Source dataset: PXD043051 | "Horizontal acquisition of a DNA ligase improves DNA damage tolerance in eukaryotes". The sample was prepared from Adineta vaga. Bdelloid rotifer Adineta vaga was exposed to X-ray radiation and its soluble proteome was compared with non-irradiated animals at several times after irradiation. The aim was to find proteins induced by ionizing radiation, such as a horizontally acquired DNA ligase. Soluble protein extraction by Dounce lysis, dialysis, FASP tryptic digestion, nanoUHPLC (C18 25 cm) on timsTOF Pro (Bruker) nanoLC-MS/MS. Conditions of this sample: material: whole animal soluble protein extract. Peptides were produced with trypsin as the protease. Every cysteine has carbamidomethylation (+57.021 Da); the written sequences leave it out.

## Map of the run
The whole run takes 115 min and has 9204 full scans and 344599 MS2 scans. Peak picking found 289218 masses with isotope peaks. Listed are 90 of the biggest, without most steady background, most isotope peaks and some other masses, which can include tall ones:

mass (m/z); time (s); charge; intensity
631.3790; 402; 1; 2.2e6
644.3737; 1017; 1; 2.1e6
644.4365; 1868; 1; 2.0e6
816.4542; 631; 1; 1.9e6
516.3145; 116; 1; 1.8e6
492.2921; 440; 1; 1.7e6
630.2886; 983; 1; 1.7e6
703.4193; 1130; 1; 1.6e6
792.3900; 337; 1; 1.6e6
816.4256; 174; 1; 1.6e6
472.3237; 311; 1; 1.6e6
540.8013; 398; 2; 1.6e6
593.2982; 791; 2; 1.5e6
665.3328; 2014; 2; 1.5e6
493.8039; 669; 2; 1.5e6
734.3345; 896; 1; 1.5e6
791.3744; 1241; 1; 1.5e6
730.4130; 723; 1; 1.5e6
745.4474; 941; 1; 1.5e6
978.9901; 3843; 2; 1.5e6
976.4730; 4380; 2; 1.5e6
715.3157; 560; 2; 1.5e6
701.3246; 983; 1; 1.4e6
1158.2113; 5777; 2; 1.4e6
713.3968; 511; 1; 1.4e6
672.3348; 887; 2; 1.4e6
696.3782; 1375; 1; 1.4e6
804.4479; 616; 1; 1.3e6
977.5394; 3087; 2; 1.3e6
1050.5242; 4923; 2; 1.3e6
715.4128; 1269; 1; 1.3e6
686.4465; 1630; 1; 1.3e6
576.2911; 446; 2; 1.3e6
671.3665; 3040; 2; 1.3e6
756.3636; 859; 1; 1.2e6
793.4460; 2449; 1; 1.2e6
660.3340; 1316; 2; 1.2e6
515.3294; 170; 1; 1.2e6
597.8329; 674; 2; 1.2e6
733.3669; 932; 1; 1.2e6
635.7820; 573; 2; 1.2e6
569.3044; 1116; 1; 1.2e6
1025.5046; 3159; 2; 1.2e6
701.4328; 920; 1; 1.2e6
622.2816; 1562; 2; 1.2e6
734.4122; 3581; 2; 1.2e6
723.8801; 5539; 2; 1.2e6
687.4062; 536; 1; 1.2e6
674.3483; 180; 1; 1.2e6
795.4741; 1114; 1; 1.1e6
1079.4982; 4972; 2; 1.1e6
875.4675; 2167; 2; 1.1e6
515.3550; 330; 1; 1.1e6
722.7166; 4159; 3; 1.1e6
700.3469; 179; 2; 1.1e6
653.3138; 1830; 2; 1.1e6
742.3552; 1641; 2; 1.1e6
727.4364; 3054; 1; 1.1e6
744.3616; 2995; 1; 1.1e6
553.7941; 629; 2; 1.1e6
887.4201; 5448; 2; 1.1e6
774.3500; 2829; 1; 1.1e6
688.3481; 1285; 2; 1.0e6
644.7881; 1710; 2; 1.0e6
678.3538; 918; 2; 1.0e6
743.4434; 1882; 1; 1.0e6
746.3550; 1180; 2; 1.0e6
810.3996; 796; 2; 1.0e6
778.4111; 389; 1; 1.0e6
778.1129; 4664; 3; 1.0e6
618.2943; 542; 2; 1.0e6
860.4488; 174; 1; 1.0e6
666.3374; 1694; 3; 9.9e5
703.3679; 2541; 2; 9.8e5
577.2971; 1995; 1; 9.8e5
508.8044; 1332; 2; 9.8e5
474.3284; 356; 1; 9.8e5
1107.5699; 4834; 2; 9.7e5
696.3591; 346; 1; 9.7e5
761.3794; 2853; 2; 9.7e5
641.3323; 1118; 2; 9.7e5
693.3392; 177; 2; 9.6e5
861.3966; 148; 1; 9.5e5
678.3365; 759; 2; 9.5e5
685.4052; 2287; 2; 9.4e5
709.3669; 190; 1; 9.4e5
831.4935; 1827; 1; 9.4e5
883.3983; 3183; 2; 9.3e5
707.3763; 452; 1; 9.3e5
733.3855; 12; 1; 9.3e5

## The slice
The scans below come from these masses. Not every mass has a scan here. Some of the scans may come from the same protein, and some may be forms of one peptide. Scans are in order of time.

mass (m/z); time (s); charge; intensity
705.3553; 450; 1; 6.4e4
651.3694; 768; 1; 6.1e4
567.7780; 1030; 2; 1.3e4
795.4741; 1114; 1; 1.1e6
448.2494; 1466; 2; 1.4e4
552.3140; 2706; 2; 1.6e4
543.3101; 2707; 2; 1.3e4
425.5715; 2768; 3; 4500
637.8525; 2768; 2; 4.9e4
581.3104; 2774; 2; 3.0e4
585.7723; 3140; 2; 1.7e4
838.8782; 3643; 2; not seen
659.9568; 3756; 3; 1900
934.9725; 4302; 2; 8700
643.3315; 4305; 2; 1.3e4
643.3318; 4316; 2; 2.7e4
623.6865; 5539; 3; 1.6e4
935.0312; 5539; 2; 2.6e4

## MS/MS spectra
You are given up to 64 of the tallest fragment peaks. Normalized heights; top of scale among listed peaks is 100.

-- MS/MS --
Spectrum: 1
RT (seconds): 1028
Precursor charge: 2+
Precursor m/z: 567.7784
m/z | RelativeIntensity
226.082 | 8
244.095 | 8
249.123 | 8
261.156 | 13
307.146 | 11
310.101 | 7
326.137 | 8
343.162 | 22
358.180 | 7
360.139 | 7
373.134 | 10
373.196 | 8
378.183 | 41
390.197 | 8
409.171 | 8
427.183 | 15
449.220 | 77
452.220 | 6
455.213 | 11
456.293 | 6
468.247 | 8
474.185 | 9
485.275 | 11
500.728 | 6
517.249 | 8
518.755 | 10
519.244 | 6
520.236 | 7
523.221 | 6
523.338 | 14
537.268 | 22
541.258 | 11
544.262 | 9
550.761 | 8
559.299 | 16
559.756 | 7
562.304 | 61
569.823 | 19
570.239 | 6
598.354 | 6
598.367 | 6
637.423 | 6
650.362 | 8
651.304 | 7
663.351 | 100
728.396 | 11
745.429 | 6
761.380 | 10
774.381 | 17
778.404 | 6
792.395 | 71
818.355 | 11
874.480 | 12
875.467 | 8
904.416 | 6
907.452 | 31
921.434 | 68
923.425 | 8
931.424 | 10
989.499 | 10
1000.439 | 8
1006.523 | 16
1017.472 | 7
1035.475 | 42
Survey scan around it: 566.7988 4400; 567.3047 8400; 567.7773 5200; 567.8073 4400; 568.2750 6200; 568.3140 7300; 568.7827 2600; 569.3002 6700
Peaks accounted for:
307.146	y2 +CK
378.183	y3 +A
449.220	y4 +A
562.304	y5 +I
663.351	y6 +T
792.395	y7 +E
921.434	y8 +E
1035.475	y9 +N
343.162	b3 +VNE
774.381	y7-H2O
904.416	y8-NH3
452.220	y8-H2O(2+)
1017.472	y9-H2O
326.137	b3-NH3
226.082	int. NE-H2O
244.095	int. NE
360.139	int. EET
373.134	int. NEE
474.185	int. NEET
Sequence: VNEETIAACK [high, 99%]
Source protein: BTB domain-containing protein (EDS130_LOCUS20153, A0A814P871, Adineta ricciae)
Likely interfering peptide: KVEQLFENK/2 at m/z 567.81, with y2 261.156, y3 390.197, b4 485.275, y4 537.268, b5 598.354, b6 745.429, y7 907.452, y8 1006.523

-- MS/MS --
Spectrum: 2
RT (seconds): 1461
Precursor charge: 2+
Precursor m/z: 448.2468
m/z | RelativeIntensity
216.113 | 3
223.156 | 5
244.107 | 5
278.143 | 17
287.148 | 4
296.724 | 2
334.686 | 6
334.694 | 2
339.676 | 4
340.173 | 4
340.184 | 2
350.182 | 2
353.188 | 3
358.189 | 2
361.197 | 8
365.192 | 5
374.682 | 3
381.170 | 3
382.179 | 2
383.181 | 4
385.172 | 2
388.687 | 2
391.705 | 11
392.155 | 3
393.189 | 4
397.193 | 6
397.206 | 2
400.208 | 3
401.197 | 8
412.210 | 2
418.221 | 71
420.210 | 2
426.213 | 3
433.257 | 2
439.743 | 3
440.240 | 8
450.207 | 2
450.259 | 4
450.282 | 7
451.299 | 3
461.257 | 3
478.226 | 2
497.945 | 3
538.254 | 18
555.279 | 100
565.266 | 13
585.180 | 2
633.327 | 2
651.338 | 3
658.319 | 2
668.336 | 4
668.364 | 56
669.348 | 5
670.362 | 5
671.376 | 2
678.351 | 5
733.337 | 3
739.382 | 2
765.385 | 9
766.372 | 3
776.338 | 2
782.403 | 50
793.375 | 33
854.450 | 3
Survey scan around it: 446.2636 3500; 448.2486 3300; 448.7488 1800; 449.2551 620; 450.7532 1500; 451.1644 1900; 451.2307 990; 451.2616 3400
Peaks accounted for:
361.197	y2 +WR
418.221	y3 +G
555.279	y4 +H
278.143	y4(2+)
668.364	y5 +L
334.686	y5(2+)
782.403	y6 +N
391.705	y6(2+)
400.208	y3-H2O
401.197	y3-NH3
538.254	y4-NH3
651.338	y5-NH3
765.385	y6-NH3
216.113	int. GW-CO
244.107	int. GW
365.192	int. NLH
381.170	int. HGW
Sequence: LNLHGWR [high, 98%]
Source protein: BTB domain-containing protein (EDS130_LOCUS20153, A0A814P871, Adineta ricciae)

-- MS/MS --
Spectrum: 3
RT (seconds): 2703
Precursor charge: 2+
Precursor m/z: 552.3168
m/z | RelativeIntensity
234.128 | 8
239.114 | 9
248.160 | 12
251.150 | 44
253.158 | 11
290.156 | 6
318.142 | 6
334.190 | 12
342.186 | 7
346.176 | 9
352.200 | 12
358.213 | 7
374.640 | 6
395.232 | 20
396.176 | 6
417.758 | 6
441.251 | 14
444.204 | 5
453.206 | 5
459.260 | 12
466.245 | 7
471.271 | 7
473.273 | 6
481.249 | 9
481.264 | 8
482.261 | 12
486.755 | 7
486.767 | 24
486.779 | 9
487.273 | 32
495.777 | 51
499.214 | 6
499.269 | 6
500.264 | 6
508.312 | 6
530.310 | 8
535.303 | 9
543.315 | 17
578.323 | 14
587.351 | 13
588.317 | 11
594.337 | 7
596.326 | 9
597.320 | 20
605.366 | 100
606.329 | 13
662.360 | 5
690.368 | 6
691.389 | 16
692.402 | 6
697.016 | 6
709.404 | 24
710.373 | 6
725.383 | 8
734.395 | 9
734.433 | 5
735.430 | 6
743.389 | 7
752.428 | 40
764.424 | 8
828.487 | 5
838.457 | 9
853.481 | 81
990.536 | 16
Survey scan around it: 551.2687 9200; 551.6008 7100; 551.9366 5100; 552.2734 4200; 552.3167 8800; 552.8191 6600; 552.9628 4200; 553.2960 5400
Peaks accounted for:
248.160	y2 +TK
395.232	y3 +F
508.312	y4 +L
605.366	y5 +P
752.428	y6 +F
853.481	y7 +T
990.536	y8 +H
495.777	y8(2+)
251.150	b2 +LH
352.200	b3 +T
499.269	b4 +F
596.326	b5 +P
709.404	b6 +L
587.351	y5-H2O
734.433	y6-H2O
486.767	y8-H2O(2+)
334.190	b3-H2O
481.249	b4-H2O
691.389	b6-H2O
838.457	b7-H2O
471.271	a4
543.315	precursor-H2O(2+)
239.114	int. HT
346.176	int. TFP
358.213	int. FPL
459.260	int. TFPL
Sequence: LHTFPLFTK [high, 99%]
Source protein: BTB domain-containing protein (EDS130_LOCUS20153, A0A814P871, Adineta ricciae)

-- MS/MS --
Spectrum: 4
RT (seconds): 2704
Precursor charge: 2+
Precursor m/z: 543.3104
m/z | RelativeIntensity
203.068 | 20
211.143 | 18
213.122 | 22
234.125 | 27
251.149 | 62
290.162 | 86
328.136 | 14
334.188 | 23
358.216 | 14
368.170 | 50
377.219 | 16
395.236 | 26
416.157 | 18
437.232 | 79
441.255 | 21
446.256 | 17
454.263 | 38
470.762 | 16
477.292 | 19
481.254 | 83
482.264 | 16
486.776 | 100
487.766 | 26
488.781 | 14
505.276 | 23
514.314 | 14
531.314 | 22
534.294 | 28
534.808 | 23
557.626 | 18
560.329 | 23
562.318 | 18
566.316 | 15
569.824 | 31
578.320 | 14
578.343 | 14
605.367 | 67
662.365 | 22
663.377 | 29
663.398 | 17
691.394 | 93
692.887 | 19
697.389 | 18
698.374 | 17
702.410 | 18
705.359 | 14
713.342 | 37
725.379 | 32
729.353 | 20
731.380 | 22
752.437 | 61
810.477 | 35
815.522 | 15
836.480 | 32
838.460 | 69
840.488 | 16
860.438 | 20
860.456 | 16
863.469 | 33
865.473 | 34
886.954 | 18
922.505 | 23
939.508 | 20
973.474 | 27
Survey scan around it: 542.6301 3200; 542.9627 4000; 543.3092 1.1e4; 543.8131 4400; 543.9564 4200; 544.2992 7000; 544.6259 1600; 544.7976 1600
Against scan 3, this peptide measures about 18.01 Da lighter. The peaks in common include that scan's b2, y3, y5 and y6. Shifted by that mass, divided by the ion's charge: that scan's b3 to 334.188, b4 to 481.254, b6 to 691.394, y8(2+) to 486.776.
Peaks accounted for:
395.236	y3 +FTK
605.367	y5 +PL
752.437	y6 +F
486.776	y8(2+) +HT(-18.01)
251.149	b2 +LH
334.188	b3 +T(-18.01)
481.254	b4 +F
691.394	b6 +PL
838.460	b7 +F
939.508	b8 +T
377.219	y3-H2O
663.398	a6
534.808	precursor-NH3(2+)
358.216	int. FPL
368.170	int. HT(-18.01)F
Sequence: LHT(-18.01)FPLFTK [fairly high, 90%]
Source protein: BTB domain-containing protein (EDS130_LOCUS20153, A0A814P871, Adineta ricciae)

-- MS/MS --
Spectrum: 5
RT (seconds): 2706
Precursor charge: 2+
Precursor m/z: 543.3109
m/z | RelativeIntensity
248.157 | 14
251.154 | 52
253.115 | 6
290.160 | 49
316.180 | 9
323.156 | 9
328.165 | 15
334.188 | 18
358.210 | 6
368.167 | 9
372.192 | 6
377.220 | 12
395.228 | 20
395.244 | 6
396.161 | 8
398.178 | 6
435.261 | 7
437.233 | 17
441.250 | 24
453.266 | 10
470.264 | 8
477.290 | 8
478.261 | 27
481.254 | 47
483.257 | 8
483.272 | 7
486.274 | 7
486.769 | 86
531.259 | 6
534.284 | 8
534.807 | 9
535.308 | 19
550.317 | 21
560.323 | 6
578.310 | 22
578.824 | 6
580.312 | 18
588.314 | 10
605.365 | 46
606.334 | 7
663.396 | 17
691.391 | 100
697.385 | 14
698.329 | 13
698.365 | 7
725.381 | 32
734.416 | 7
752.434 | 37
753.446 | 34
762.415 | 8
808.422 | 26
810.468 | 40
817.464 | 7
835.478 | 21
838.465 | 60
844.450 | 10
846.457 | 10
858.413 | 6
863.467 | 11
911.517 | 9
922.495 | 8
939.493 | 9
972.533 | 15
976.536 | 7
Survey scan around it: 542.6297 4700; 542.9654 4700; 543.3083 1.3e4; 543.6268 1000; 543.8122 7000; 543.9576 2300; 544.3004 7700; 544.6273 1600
The same precursor as scan 4 and at about the same time. The peaks in common include scan 4's b4, b6, b7, b8, y3, y5, y6 and y8(2+).
Peaks accounted for:
248.157	y2 +TK
395.228	y3 +F
605.365	y5 +PL
752.434	y6 +F
835.478	y7 +T(-18.01)
972.533	y8 +H
486.769	y8(2+)
251.154	b2 +LH
334.188	b3 +T(-18.01)
481.254	b4 +F
578.310	b5 +P
691.391	b6 +L
838.465	b7 +F
939.493	b8 +T
470.264	b8(2+)
377.220	y3-H2O
734.416	y6-H2O
817.464	y7-H2O
478.261	y8-NH3(2+)
316.180	b3-H2O
550.317	a5
663.396	a6
810.468	a7
911.517	a8
534.807	precursor-NH3(2+)
328.165	int. T(-18.01)FP
358.210	int. FPL
441.250	int. T(-18.01)FPL
Sequence: LHT(-18.01)FPLFTK [fairly high, 90%]
Source protein: BTB domain-containing protein (EDS130_LOCUS20153, A0A814P871, Adineta ricciae)

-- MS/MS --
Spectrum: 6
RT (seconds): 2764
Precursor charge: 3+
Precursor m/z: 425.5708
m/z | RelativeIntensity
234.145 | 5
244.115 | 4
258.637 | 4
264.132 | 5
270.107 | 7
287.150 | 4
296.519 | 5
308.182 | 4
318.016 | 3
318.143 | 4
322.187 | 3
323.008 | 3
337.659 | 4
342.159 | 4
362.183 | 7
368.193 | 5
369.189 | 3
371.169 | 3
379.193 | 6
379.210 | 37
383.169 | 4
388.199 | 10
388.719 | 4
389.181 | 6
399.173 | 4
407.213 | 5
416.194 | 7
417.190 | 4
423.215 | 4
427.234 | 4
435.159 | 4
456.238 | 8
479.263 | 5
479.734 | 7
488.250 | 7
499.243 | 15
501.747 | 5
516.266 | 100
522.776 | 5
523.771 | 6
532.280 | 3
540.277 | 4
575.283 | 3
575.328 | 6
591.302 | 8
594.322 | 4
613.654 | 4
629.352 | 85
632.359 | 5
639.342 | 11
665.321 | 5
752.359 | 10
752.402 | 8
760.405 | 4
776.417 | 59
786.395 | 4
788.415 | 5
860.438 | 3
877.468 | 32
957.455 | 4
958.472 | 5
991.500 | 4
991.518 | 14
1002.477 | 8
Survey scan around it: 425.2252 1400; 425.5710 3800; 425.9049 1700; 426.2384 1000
Peaks accounted for:
322.187	y2 +FR
379.210	y3 +G
516.266	y4 +H
258.637	y4(2+)
629.352	y5 +I
776.417	y6 +F
388.719	y6(2+)
877.468	y7 +T
991.518	y8 +N
362.183	y3-NH3
499.243	y4-NH3
860.438	y7-NH3
522.776	y9-H2O(2+)
Sequence: LVANTFIHGFR [high, 99%]
Source protein: BTB domain-containing protein (EDS130_LOCUS20153, A0A814P871, Adineta ricciae)

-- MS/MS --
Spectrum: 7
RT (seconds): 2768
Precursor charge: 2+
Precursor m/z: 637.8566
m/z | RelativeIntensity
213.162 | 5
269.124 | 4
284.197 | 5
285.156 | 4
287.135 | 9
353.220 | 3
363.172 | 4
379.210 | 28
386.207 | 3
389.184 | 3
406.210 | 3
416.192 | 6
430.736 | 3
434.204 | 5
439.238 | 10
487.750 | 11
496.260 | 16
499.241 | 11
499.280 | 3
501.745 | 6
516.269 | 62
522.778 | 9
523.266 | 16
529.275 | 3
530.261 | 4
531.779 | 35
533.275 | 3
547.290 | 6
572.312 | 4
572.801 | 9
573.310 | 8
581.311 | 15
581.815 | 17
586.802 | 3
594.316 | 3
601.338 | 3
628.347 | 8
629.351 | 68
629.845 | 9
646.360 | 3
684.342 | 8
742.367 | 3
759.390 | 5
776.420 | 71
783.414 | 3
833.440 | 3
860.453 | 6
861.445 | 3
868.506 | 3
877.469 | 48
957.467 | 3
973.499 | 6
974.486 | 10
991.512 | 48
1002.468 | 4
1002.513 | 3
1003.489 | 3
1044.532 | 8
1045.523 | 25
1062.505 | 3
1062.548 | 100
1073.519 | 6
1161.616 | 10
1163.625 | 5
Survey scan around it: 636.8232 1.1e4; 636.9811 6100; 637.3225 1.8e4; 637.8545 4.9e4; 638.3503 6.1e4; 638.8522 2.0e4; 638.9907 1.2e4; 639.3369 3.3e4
The same neutral mass as scan 6, in a different charge state and at about the same time. The peaks in common include scan 6's y3, y4, y5, y6, y7 and y8.
Peaks accounted for:
379.210	y3 +GFR
516.269	y4 +H
629.351	y5 +I
776.420	y6 +F
877.469	y7 +T
439.238	y7(2+)
991.512	y8 +N
496.260	y8(2+)
1062.548	y9 +A
531.779	y9(2+)
1161.616	y10 +V
581.311	y10(2+)
213.162	b2 +LV
284.197	b3 +A
646.360	b6 +NTF
499.241	y4-NH3
759.390	y6-NH3
973.499	y8-H2O
974.486	y8-NH3
487.750	y8-NH3(2+)
1044.532	y9-H2O
1045.523	y9-NH3
522.778	y9-H2O(2+)
523.266	y9-NH3(2+)
572.312	y10-H2O(2+)
572.801	y10-NH3(2+)
628.347	b6-H2O
269.124	int. ANT-H2O
285.156	int. VAN
287.135	int. ANT
386.207	int. VANT
434.204	int. ANTF
581.815	y10(2+)+i
Sequence: LVANTFIHGFR [high, 99%]
Source protein: BTB domain-containing protein (EDS130_LOCUS20153, A0A814P871, Adineta ricciae)

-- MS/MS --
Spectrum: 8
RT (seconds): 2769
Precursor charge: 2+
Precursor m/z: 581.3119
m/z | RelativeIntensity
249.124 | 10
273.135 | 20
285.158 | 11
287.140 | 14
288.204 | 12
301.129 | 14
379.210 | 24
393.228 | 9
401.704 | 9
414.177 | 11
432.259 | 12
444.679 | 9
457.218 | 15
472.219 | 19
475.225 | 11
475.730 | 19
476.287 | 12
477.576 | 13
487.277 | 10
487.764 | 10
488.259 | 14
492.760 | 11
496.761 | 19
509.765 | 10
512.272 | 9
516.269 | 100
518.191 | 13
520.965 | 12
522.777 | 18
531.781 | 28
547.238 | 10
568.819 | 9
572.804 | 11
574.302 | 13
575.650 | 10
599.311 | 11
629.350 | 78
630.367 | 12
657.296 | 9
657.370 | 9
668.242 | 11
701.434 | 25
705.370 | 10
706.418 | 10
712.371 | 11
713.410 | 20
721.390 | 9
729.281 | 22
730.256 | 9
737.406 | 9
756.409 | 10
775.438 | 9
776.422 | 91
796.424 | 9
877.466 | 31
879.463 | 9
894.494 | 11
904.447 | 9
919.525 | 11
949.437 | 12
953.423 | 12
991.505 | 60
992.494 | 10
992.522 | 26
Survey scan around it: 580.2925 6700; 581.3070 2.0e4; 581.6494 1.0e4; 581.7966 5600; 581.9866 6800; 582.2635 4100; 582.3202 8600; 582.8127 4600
Against scan 6, this peptide measures about 113.08 Da lighter. The peaks in common include scan 6's y3, y4, y5, y6, y7 and y8.
Peaks accounted for:
379.210	y3 +GFR
516.269	y4 +H
629.350	y5 +I
776.422	y6 +F
877.466	y7 +T
991.505	y8 +N
531.781	y9(2+) +A
285.158	b3 +VAN
522.777	y9-H2O(2+)
572.804	precursor-NH3(2+)
249.124	int. TF
Sequence: VANTFIHGFR [high, 99%]
Source protein: BTB domain-containing protein (EDS130_LOCUS20153, A0A814P871, Adineta ricciae)

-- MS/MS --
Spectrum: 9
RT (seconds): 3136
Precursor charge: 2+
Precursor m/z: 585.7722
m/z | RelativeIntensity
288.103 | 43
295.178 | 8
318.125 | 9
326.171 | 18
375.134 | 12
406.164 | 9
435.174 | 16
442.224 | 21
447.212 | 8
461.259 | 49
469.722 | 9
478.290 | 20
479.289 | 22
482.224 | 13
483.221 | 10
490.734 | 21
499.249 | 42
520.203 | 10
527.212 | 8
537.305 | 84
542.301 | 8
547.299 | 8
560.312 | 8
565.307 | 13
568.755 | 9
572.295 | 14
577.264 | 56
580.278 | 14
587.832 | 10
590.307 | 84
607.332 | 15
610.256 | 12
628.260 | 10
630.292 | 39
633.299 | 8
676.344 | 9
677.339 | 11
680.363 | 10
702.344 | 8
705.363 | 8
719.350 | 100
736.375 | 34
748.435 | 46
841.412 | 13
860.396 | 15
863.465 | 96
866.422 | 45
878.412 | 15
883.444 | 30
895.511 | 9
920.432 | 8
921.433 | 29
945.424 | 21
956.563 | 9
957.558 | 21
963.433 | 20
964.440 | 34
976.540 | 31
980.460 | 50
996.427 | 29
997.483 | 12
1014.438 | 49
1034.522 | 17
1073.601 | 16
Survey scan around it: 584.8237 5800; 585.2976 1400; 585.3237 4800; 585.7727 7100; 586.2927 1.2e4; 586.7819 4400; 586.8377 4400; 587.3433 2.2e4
Peaks accounted for:
478.290	y3 +FRR
607.332	y4 +E
736.375	y5 +E
883.444	y6 +F
442.224	y6(2+)
997.483	y7 +N
499.249	y7(2+)
288.103	b2 +(+42.01)-MN
435.174	b3 +F
996.427	b7
461.259	y3-NH3
590.307	y4-NH3
719.350	y5-NH3
866.422	y6-NH3
980.460	y7-NH3
490.734	y7-NH3(2+)
577.264	precursor-NH3(2+)
406.164	int. FEE
520.203	int. NFEE
Sequence: (+42.01)-MNFEEFRR [high, 99%]
Source protein: BTB domain-containing protein (EDS130_LOCUS20153, A0A814P871, Adineta ricciae)
Likely interfering peptide: HLTDYFTFK/2 at m/z 586.29, with y4 542.301, b5 630.292, y5 705.363, b7 878.412, y7 921.433, y8 1034.522

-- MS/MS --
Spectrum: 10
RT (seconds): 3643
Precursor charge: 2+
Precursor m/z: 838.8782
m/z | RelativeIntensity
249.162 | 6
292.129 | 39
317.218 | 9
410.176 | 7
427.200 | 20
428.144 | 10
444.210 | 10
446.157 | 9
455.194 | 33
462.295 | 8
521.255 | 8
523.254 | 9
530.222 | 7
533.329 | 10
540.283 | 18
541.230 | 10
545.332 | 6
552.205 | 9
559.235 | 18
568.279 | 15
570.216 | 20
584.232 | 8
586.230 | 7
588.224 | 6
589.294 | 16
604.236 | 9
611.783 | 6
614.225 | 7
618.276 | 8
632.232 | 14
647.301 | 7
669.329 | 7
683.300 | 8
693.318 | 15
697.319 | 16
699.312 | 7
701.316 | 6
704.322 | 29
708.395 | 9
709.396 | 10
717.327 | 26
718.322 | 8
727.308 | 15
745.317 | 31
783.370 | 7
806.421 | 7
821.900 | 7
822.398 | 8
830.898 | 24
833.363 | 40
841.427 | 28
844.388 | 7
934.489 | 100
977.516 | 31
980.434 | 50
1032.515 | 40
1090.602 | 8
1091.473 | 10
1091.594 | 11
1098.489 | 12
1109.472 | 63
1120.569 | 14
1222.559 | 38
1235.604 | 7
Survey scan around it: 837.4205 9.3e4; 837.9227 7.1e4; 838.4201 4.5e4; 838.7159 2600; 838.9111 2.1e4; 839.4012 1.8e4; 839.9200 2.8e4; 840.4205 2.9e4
Peaks accounted for:
589.294	y5
704.322	y6 +D
833.363	y7 +E
980.434	y8 +F
1109.472	y9 +E
1222.559	y10 +I
611.783	y10(2+)
693.318	y11(2+) +Y
292.129	b3 +GYA
455.194	b4 +Y
568.279	b5 +I
697.319	b6 +E
844.388	b7 +F
1091.473	y9-H2O
427.200	a4
540.283	a5
669.329	a6
Sequence: GYAYIEFEDEDVAR [high, 99%]
Source protein: RRM domain-containing protein (XAT740_LOCUS17633, A0A814N439, Adineta ricciae)

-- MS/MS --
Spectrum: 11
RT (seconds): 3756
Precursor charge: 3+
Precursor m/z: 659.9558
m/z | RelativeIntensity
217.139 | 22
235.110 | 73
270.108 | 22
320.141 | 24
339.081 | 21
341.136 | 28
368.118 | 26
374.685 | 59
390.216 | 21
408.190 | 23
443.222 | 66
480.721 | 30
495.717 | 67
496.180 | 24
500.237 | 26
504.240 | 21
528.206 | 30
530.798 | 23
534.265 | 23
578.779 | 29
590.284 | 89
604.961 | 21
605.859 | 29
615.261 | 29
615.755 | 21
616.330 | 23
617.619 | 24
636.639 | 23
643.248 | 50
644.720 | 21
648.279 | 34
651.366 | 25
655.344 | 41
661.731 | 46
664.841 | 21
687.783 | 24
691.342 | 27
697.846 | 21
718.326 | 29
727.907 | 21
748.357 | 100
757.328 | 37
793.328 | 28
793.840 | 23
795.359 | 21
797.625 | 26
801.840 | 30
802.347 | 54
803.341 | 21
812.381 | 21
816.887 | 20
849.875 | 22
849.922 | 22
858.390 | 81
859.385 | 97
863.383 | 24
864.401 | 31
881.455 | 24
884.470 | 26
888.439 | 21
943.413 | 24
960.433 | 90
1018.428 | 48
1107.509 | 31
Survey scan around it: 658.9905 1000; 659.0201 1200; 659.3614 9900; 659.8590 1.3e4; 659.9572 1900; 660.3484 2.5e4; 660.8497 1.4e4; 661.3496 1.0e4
Peaks accounted for:
443.222	y3 +HMR
590.284	y4 +F
691.342	y5 +T
748.357	y6 +G
374.685	y6(2+)
863.383	y7 +D
960.433	y8 +P
480.721	y8(2+)
1107.509	y9 +F
801.840	y13(2+)
858.390	y14(2+) +I
1018.428	b8
615.755	b10(2+) +PD
943.413	y8-NH3
793.328	y13-NH3(2+)
849.875	y14-NH3(2+)
235.110	a2
270.108	int. PDG
368.118	int. DDH
496.180	int. DDHQ
802.347	y13(2+)+i
Sequence: DFIDDHQFPDGTFHMR [high, 99%]
Source protein: BTB domain-containing protein (EDS130_LOCUS20153, A0A814P871, Adineta ricciae)

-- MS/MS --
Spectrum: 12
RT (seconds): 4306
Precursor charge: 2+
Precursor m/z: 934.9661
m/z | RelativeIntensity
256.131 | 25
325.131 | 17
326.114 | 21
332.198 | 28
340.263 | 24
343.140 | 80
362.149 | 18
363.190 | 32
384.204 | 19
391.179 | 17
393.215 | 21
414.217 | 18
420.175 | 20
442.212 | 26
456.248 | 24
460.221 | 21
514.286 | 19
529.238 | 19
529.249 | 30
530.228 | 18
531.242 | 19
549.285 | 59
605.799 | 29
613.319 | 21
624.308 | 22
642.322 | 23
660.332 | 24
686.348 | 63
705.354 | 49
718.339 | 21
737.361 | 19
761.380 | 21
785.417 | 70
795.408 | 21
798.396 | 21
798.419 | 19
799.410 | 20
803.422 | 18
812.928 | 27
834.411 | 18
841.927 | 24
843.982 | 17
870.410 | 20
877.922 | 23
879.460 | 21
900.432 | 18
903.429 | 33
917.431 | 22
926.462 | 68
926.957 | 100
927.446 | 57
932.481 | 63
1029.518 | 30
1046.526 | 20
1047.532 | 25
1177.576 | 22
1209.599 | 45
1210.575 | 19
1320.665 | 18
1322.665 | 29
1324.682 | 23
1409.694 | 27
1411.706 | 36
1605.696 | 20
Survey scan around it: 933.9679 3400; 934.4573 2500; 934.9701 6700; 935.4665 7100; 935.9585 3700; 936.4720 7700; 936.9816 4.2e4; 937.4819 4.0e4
Peaks accounted for:
363.190	y3 +DTK
549.285	y5 +SV
686.348	y6 +H
785.417	y7 +V
932.481	y8 +F
1046.526	y9 +N
1209.599	y10 +Y
1322.665	y11 +I
1409.694	y12 +S
705.354	y12(2+)
798.396	y14(2+) +SV
841.927	y15(2+) +S
460.221	b4
660.332	b6 +SI
1029.518	y9-NH3
343.140	b3-H2O
442.212	b4-H2O
529.238	b5-H2O
642.322	b6-H2O
926.462	precursor-NH3(2+)
384.204	int. FVH
926.957	precursor-NH3(2+)+i
1047.532	y9+i
Sequence: WSSVSIYNFVHSVDTK [high, 99%]
Source protein: BTB domain-containing protein (EDS130_LOCUS20153, A0A814P871, Adineta ricciae)

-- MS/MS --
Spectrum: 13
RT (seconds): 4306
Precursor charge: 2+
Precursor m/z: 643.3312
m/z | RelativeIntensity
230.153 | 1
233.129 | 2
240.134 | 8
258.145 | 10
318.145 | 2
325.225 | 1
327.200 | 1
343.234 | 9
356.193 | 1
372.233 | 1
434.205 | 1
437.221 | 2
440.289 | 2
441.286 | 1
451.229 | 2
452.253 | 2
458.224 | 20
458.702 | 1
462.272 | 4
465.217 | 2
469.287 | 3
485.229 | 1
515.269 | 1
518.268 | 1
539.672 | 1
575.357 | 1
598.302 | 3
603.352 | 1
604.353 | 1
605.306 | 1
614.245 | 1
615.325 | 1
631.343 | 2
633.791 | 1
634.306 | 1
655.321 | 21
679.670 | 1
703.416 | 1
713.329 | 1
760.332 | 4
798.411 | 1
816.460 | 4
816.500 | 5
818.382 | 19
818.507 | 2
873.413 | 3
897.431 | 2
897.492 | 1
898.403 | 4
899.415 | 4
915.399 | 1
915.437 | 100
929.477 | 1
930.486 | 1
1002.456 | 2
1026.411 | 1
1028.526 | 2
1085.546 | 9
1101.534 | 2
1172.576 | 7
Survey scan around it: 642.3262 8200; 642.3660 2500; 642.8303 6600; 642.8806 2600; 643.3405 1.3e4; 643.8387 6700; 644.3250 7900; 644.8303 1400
Peaks accounted for:
451.229	y3 +FER
598.302	y4 +F
655.321	y5 +G
818.382	y6 +Y
915.437	y7 +P
458.224	y7(2+)
1028.526	y8 +L
1085.546	y9 +G
1172.576	y10 +S
258.145	b3 +LSG
631.343	b6 +LPY
434.205	y3-NH3
897.431	y7-H2O
898.403	y7-NH3
240.134	b3-H2O
230.153	a3
603.352	a6
318.145	int. PYG
465.217	int. PYGF
Sequence: LSGLPYGFFER [high, 99%]
Source protein: RRM domain-containing protein (XAT740_LOCUS17633, A0A814N439, Adineta ricciae)

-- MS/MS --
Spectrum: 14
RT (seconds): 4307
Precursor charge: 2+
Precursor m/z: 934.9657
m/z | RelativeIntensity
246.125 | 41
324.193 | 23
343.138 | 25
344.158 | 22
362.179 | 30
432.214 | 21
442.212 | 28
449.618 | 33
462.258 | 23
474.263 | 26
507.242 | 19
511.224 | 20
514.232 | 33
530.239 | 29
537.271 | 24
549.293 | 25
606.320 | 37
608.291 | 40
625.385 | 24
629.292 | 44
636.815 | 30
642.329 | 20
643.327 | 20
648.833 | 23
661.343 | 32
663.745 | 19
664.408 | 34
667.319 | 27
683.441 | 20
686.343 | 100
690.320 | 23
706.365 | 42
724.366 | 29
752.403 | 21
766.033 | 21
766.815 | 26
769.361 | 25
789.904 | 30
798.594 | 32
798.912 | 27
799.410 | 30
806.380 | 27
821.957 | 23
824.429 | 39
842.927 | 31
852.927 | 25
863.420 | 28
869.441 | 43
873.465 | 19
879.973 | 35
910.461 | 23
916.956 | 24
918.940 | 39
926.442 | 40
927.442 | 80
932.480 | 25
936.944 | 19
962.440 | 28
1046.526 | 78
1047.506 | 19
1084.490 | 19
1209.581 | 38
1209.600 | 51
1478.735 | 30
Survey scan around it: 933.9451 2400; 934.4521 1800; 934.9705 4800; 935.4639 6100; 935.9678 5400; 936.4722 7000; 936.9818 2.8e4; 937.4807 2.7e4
The same precursor as scan 12 and at about the same time. Shared peaks include scan 12's y5, y6, y8, y9 and y10.
Peaks accounted for:
462.258	y4
549.293	y5 +S
686.343	y6 +H
932.480	y8 +FV
1046.526	y9 +N
1209.581	y10 +Y
1084.490	b9
789.904	y14-NH3(2+)
343.138	b3-H2O
442.212	b4-H2O
642.329	b6-H2O
246.125	a2
926.442	precursor-NH3(2+)
Sequence: WSSVSIYNFVHSVDTK [fairly high, 90%]
Source protein: BTB domain-containing protein (EDS130_LOCUS20153, A0A814P871, Adineta ricciae)

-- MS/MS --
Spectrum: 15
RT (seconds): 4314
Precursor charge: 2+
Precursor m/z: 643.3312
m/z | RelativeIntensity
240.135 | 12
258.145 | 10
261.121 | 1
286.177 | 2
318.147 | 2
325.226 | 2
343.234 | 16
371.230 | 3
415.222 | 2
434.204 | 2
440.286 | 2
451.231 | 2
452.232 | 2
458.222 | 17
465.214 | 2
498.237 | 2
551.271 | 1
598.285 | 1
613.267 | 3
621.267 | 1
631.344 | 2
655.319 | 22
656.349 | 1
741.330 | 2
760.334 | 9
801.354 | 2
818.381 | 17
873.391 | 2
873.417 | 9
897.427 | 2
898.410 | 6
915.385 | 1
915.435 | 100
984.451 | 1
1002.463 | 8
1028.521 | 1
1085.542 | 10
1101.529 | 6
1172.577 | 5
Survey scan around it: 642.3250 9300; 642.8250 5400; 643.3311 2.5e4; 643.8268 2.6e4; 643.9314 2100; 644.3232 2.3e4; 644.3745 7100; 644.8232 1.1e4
The same precursor as scan 13 and at about the same time. The peaks in common include scan 13's y3, y5, y6, y7, y7(2+), y8, y9 and y10.
Peaks accounted for:
451.231	y3 +FER
655.319	y5 +GF
818.381	y6 +Y
915.435	y7 +P
458.222	y7(2+)
1028.521	y8 +L
1085.542	y9 +G
1172.577	y10 +S
258.145	b3 +LSG
371.230	b4 +L
631.344	b6 +PY
434.204	y3-NH3
801.354	y6-NH3
897.427	y7-H2O
898.410	y7-NH3
240.135	b3-H2O
343.234	a4
261.121	int. PY
318.147	int. PYG
465.214	int. PYGF
Sequence: LSGLPYGFFER [high, 99%]
Source protein: RRM domain-containing protein (XAT740_LOCUS17633, A0A814N439, Adineta ricciae)

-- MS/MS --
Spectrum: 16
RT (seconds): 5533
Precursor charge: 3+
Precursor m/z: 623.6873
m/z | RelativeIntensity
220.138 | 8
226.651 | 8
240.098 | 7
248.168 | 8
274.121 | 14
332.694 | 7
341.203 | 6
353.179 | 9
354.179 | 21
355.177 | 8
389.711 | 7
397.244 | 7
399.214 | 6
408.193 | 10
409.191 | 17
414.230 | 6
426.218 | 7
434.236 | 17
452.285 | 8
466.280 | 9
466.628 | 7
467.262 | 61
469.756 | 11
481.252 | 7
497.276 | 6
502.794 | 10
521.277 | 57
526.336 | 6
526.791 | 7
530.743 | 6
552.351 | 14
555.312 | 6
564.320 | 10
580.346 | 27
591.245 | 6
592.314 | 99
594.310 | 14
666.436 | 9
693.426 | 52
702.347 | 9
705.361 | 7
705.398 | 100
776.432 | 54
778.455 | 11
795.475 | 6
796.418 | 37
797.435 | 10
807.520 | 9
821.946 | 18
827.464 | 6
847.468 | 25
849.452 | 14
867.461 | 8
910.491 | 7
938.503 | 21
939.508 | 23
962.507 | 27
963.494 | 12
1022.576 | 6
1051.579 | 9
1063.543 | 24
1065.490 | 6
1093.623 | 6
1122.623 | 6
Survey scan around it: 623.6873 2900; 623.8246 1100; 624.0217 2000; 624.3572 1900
Peaks accounted for:
408.193	y3 +CTK
521.277	y4 +L
592.314	y5 +A
705.398	y6 +L
776.432	y7 +A
847.468	y8 +A
962.507	y9 +D
1063.543	y10 +T
821.946	y15(2+)
452.285	b4
580.346	b5 +Q
693.426	b6 +L
1022.576	b9 +ITD
1093.623	b10 +A
552.351	a5
274.121	int. LC
354.179	int. PQQ
467.262	int. IPQQ
Sequence: LIPQQLITDAALALCTK [high, 99%]
Source protein: BTB domain-containing protein (EDS130_LOCUS20153, A0A814P871, Adineta ricciae)

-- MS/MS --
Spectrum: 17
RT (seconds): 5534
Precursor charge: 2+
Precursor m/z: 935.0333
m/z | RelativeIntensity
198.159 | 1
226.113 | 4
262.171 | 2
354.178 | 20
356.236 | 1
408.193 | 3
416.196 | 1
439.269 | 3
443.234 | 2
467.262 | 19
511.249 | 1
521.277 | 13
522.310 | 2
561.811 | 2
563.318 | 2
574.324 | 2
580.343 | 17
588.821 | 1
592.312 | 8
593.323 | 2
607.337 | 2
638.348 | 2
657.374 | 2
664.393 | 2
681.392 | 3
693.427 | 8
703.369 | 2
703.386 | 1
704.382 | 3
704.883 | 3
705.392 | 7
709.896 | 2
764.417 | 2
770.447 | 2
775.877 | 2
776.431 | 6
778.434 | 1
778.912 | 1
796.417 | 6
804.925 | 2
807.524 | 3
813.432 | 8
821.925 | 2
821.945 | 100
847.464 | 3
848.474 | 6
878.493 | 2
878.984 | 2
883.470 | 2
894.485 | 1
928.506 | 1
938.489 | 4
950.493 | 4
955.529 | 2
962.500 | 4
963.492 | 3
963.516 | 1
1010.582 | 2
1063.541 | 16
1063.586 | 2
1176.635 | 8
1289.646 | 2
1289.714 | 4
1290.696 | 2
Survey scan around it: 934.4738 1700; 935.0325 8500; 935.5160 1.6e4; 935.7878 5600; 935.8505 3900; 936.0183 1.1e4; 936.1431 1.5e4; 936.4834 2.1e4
The same neutral mass as scan 16, in a different charge state and at about the same time. The peaks in common include scan 16's y4, y5, y6, y7, y8, y9, y10 and y15(2+).
Peaks accounted for:
408.193	y3 +CTK
521.277	y4 +L
592.312	y5 +A
705.392	y6 +L
776.431	y7 +A
847.464	y8 +A
962.500	y9 +D
1063.541	y10 +T
1176.635	y11 +I
588.821	y11(2+)
1289.714	y12 +L
821.945	y15(2+) +PQQ
878.493	y16(2+) +I
580.343	b5
693.427	b6 +L
764.417	y14-H2O(2+)
813.432	y15-NH3(2+)
563.318	b5-NH3
354.178	int. PQQ
467.262	int. IPQQ
681.392	int. PQQLIT
Sequence: LIPQQLITDAALALCTK [high, 99%]
Source protein: BTB domain-containing protein (EDS130_LOCUS20153, A0A814P871, Adineta ricciae)

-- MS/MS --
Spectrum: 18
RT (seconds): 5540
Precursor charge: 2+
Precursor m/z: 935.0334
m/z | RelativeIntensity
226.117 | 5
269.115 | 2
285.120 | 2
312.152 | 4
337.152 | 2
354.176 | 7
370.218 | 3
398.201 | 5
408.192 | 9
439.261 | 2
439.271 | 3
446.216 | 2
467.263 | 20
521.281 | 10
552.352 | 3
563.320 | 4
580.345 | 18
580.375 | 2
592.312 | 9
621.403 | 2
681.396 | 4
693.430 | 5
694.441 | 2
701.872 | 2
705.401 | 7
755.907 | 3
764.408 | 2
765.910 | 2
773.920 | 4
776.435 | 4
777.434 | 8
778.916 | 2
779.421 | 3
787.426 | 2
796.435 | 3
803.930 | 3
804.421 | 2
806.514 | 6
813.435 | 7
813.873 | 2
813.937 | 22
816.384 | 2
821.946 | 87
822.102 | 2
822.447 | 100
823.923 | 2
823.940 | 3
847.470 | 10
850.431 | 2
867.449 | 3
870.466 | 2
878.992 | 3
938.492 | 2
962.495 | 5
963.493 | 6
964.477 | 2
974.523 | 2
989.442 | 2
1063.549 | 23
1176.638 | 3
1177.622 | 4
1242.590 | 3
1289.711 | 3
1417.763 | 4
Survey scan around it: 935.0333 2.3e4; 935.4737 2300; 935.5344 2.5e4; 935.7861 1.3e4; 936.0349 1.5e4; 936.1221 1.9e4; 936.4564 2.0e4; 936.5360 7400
Same precursor as scan 17 and at about the same time. Recurring here: that scan's y6, y7, y8, y9, y10, y11, y12 and y15(2+).
Peaks accounted for:
408.192	y3 +CTK
521.281	y4 +L
592.312	y5 +A
705.401	y6 +L
776.435	y7 +A
847.470	y8 +A
962.495	y9 +D
1063.549	y10 +T
1176.638	y11 +I
1289.711	y12 +L
1417.763	y13 +Q
821.946	y15(2+) +PQ
580.345	b5
693.430	b6 +L
806.514	b7 +I
764.408	y14-H2O(2+)
813.435	y15-NH3(2+)
563.320	b5-NH3
552.352	a5
226.117	int. PQ
354.176	int. PQQ
467.263	int. IPQQ
681.396	int. PQQLIT
822.447	y15(2+)+i
963.493	y9+i
Sequence: LIPQQLITDAALALCTK [high, 99%]
Source protein: BTB domain-containing protein (EDS130_LOCUS20153, A0A814P871, Adineta ricciae)

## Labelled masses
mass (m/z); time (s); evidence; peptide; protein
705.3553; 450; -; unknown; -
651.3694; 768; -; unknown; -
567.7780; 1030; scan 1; VNEETIAACK; BTB domain-containing protein (A0A814P871)
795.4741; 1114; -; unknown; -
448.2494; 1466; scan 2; LNLHGWR; BTB domain-containing protein (A0A814P871)
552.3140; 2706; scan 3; LHTFPLFTK; BTB domain-containing protein (A0A814P871)
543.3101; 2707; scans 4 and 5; LHT(-18.01)FPLFTK; BTB domain-containing protein (A0A814P871)
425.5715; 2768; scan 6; LVANTFIHGFR; BTB domain-containing protein (A0A814P871)
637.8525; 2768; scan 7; LVANTFIHGFR; BTB domain-containing protein (A0A814P871)
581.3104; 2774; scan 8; VANTFIHGFR; BTB domain-containing protein (A0A814P871)
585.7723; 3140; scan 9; (+42.01)-MNFEEFRR; BTB domain-containing protein (A0A814P871)
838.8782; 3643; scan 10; GYAYIEFEDEDVAR; RRM domain-containing protein (A0A814N439)
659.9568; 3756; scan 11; DFIDDHQFPDGTFHMR; BTB domain-containing protein (A0A814P871)
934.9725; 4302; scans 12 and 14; WSSVSIYNFVHSVDTK; BTB domain-containing protein (A0A814P871)
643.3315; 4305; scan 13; LSGLPYGFFER; RRM domain-containing protein (A0A814N439)
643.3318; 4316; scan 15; LSGLPYGFFER; RRM domain-containing protein (A0A814N439)
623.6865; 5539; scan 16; LIPQQLITDAALALCTK; BTB domain-containing protein (A0A814P871)
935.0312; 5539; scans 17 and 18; LIPQQLITDAALALCTK; BTB domain-containing protein (A0A814P871)

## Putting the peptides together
- Scans 1, 2, 3, 4, 5, 6, 7, 8, 9, 11, 12, 14, 16, 17 and 18: 9 peptides of BTB domain-containing protein (EDS130_LOCUS20153, A0A814P871, Adineta ricciae). These scans cover residues 18-24, 169-179, 215-230, 234-249, 360-367, 385-393, 744-753 and 757-773 of its 902 residues.
- Scans 10, 13 and 15: 2 peptides of RRM domain-containing protein (XAT740_LOCUS17633, A0A814N439, Adineta ricciae). These scans cover residues 66-76 and 104-117 of its 263 residues.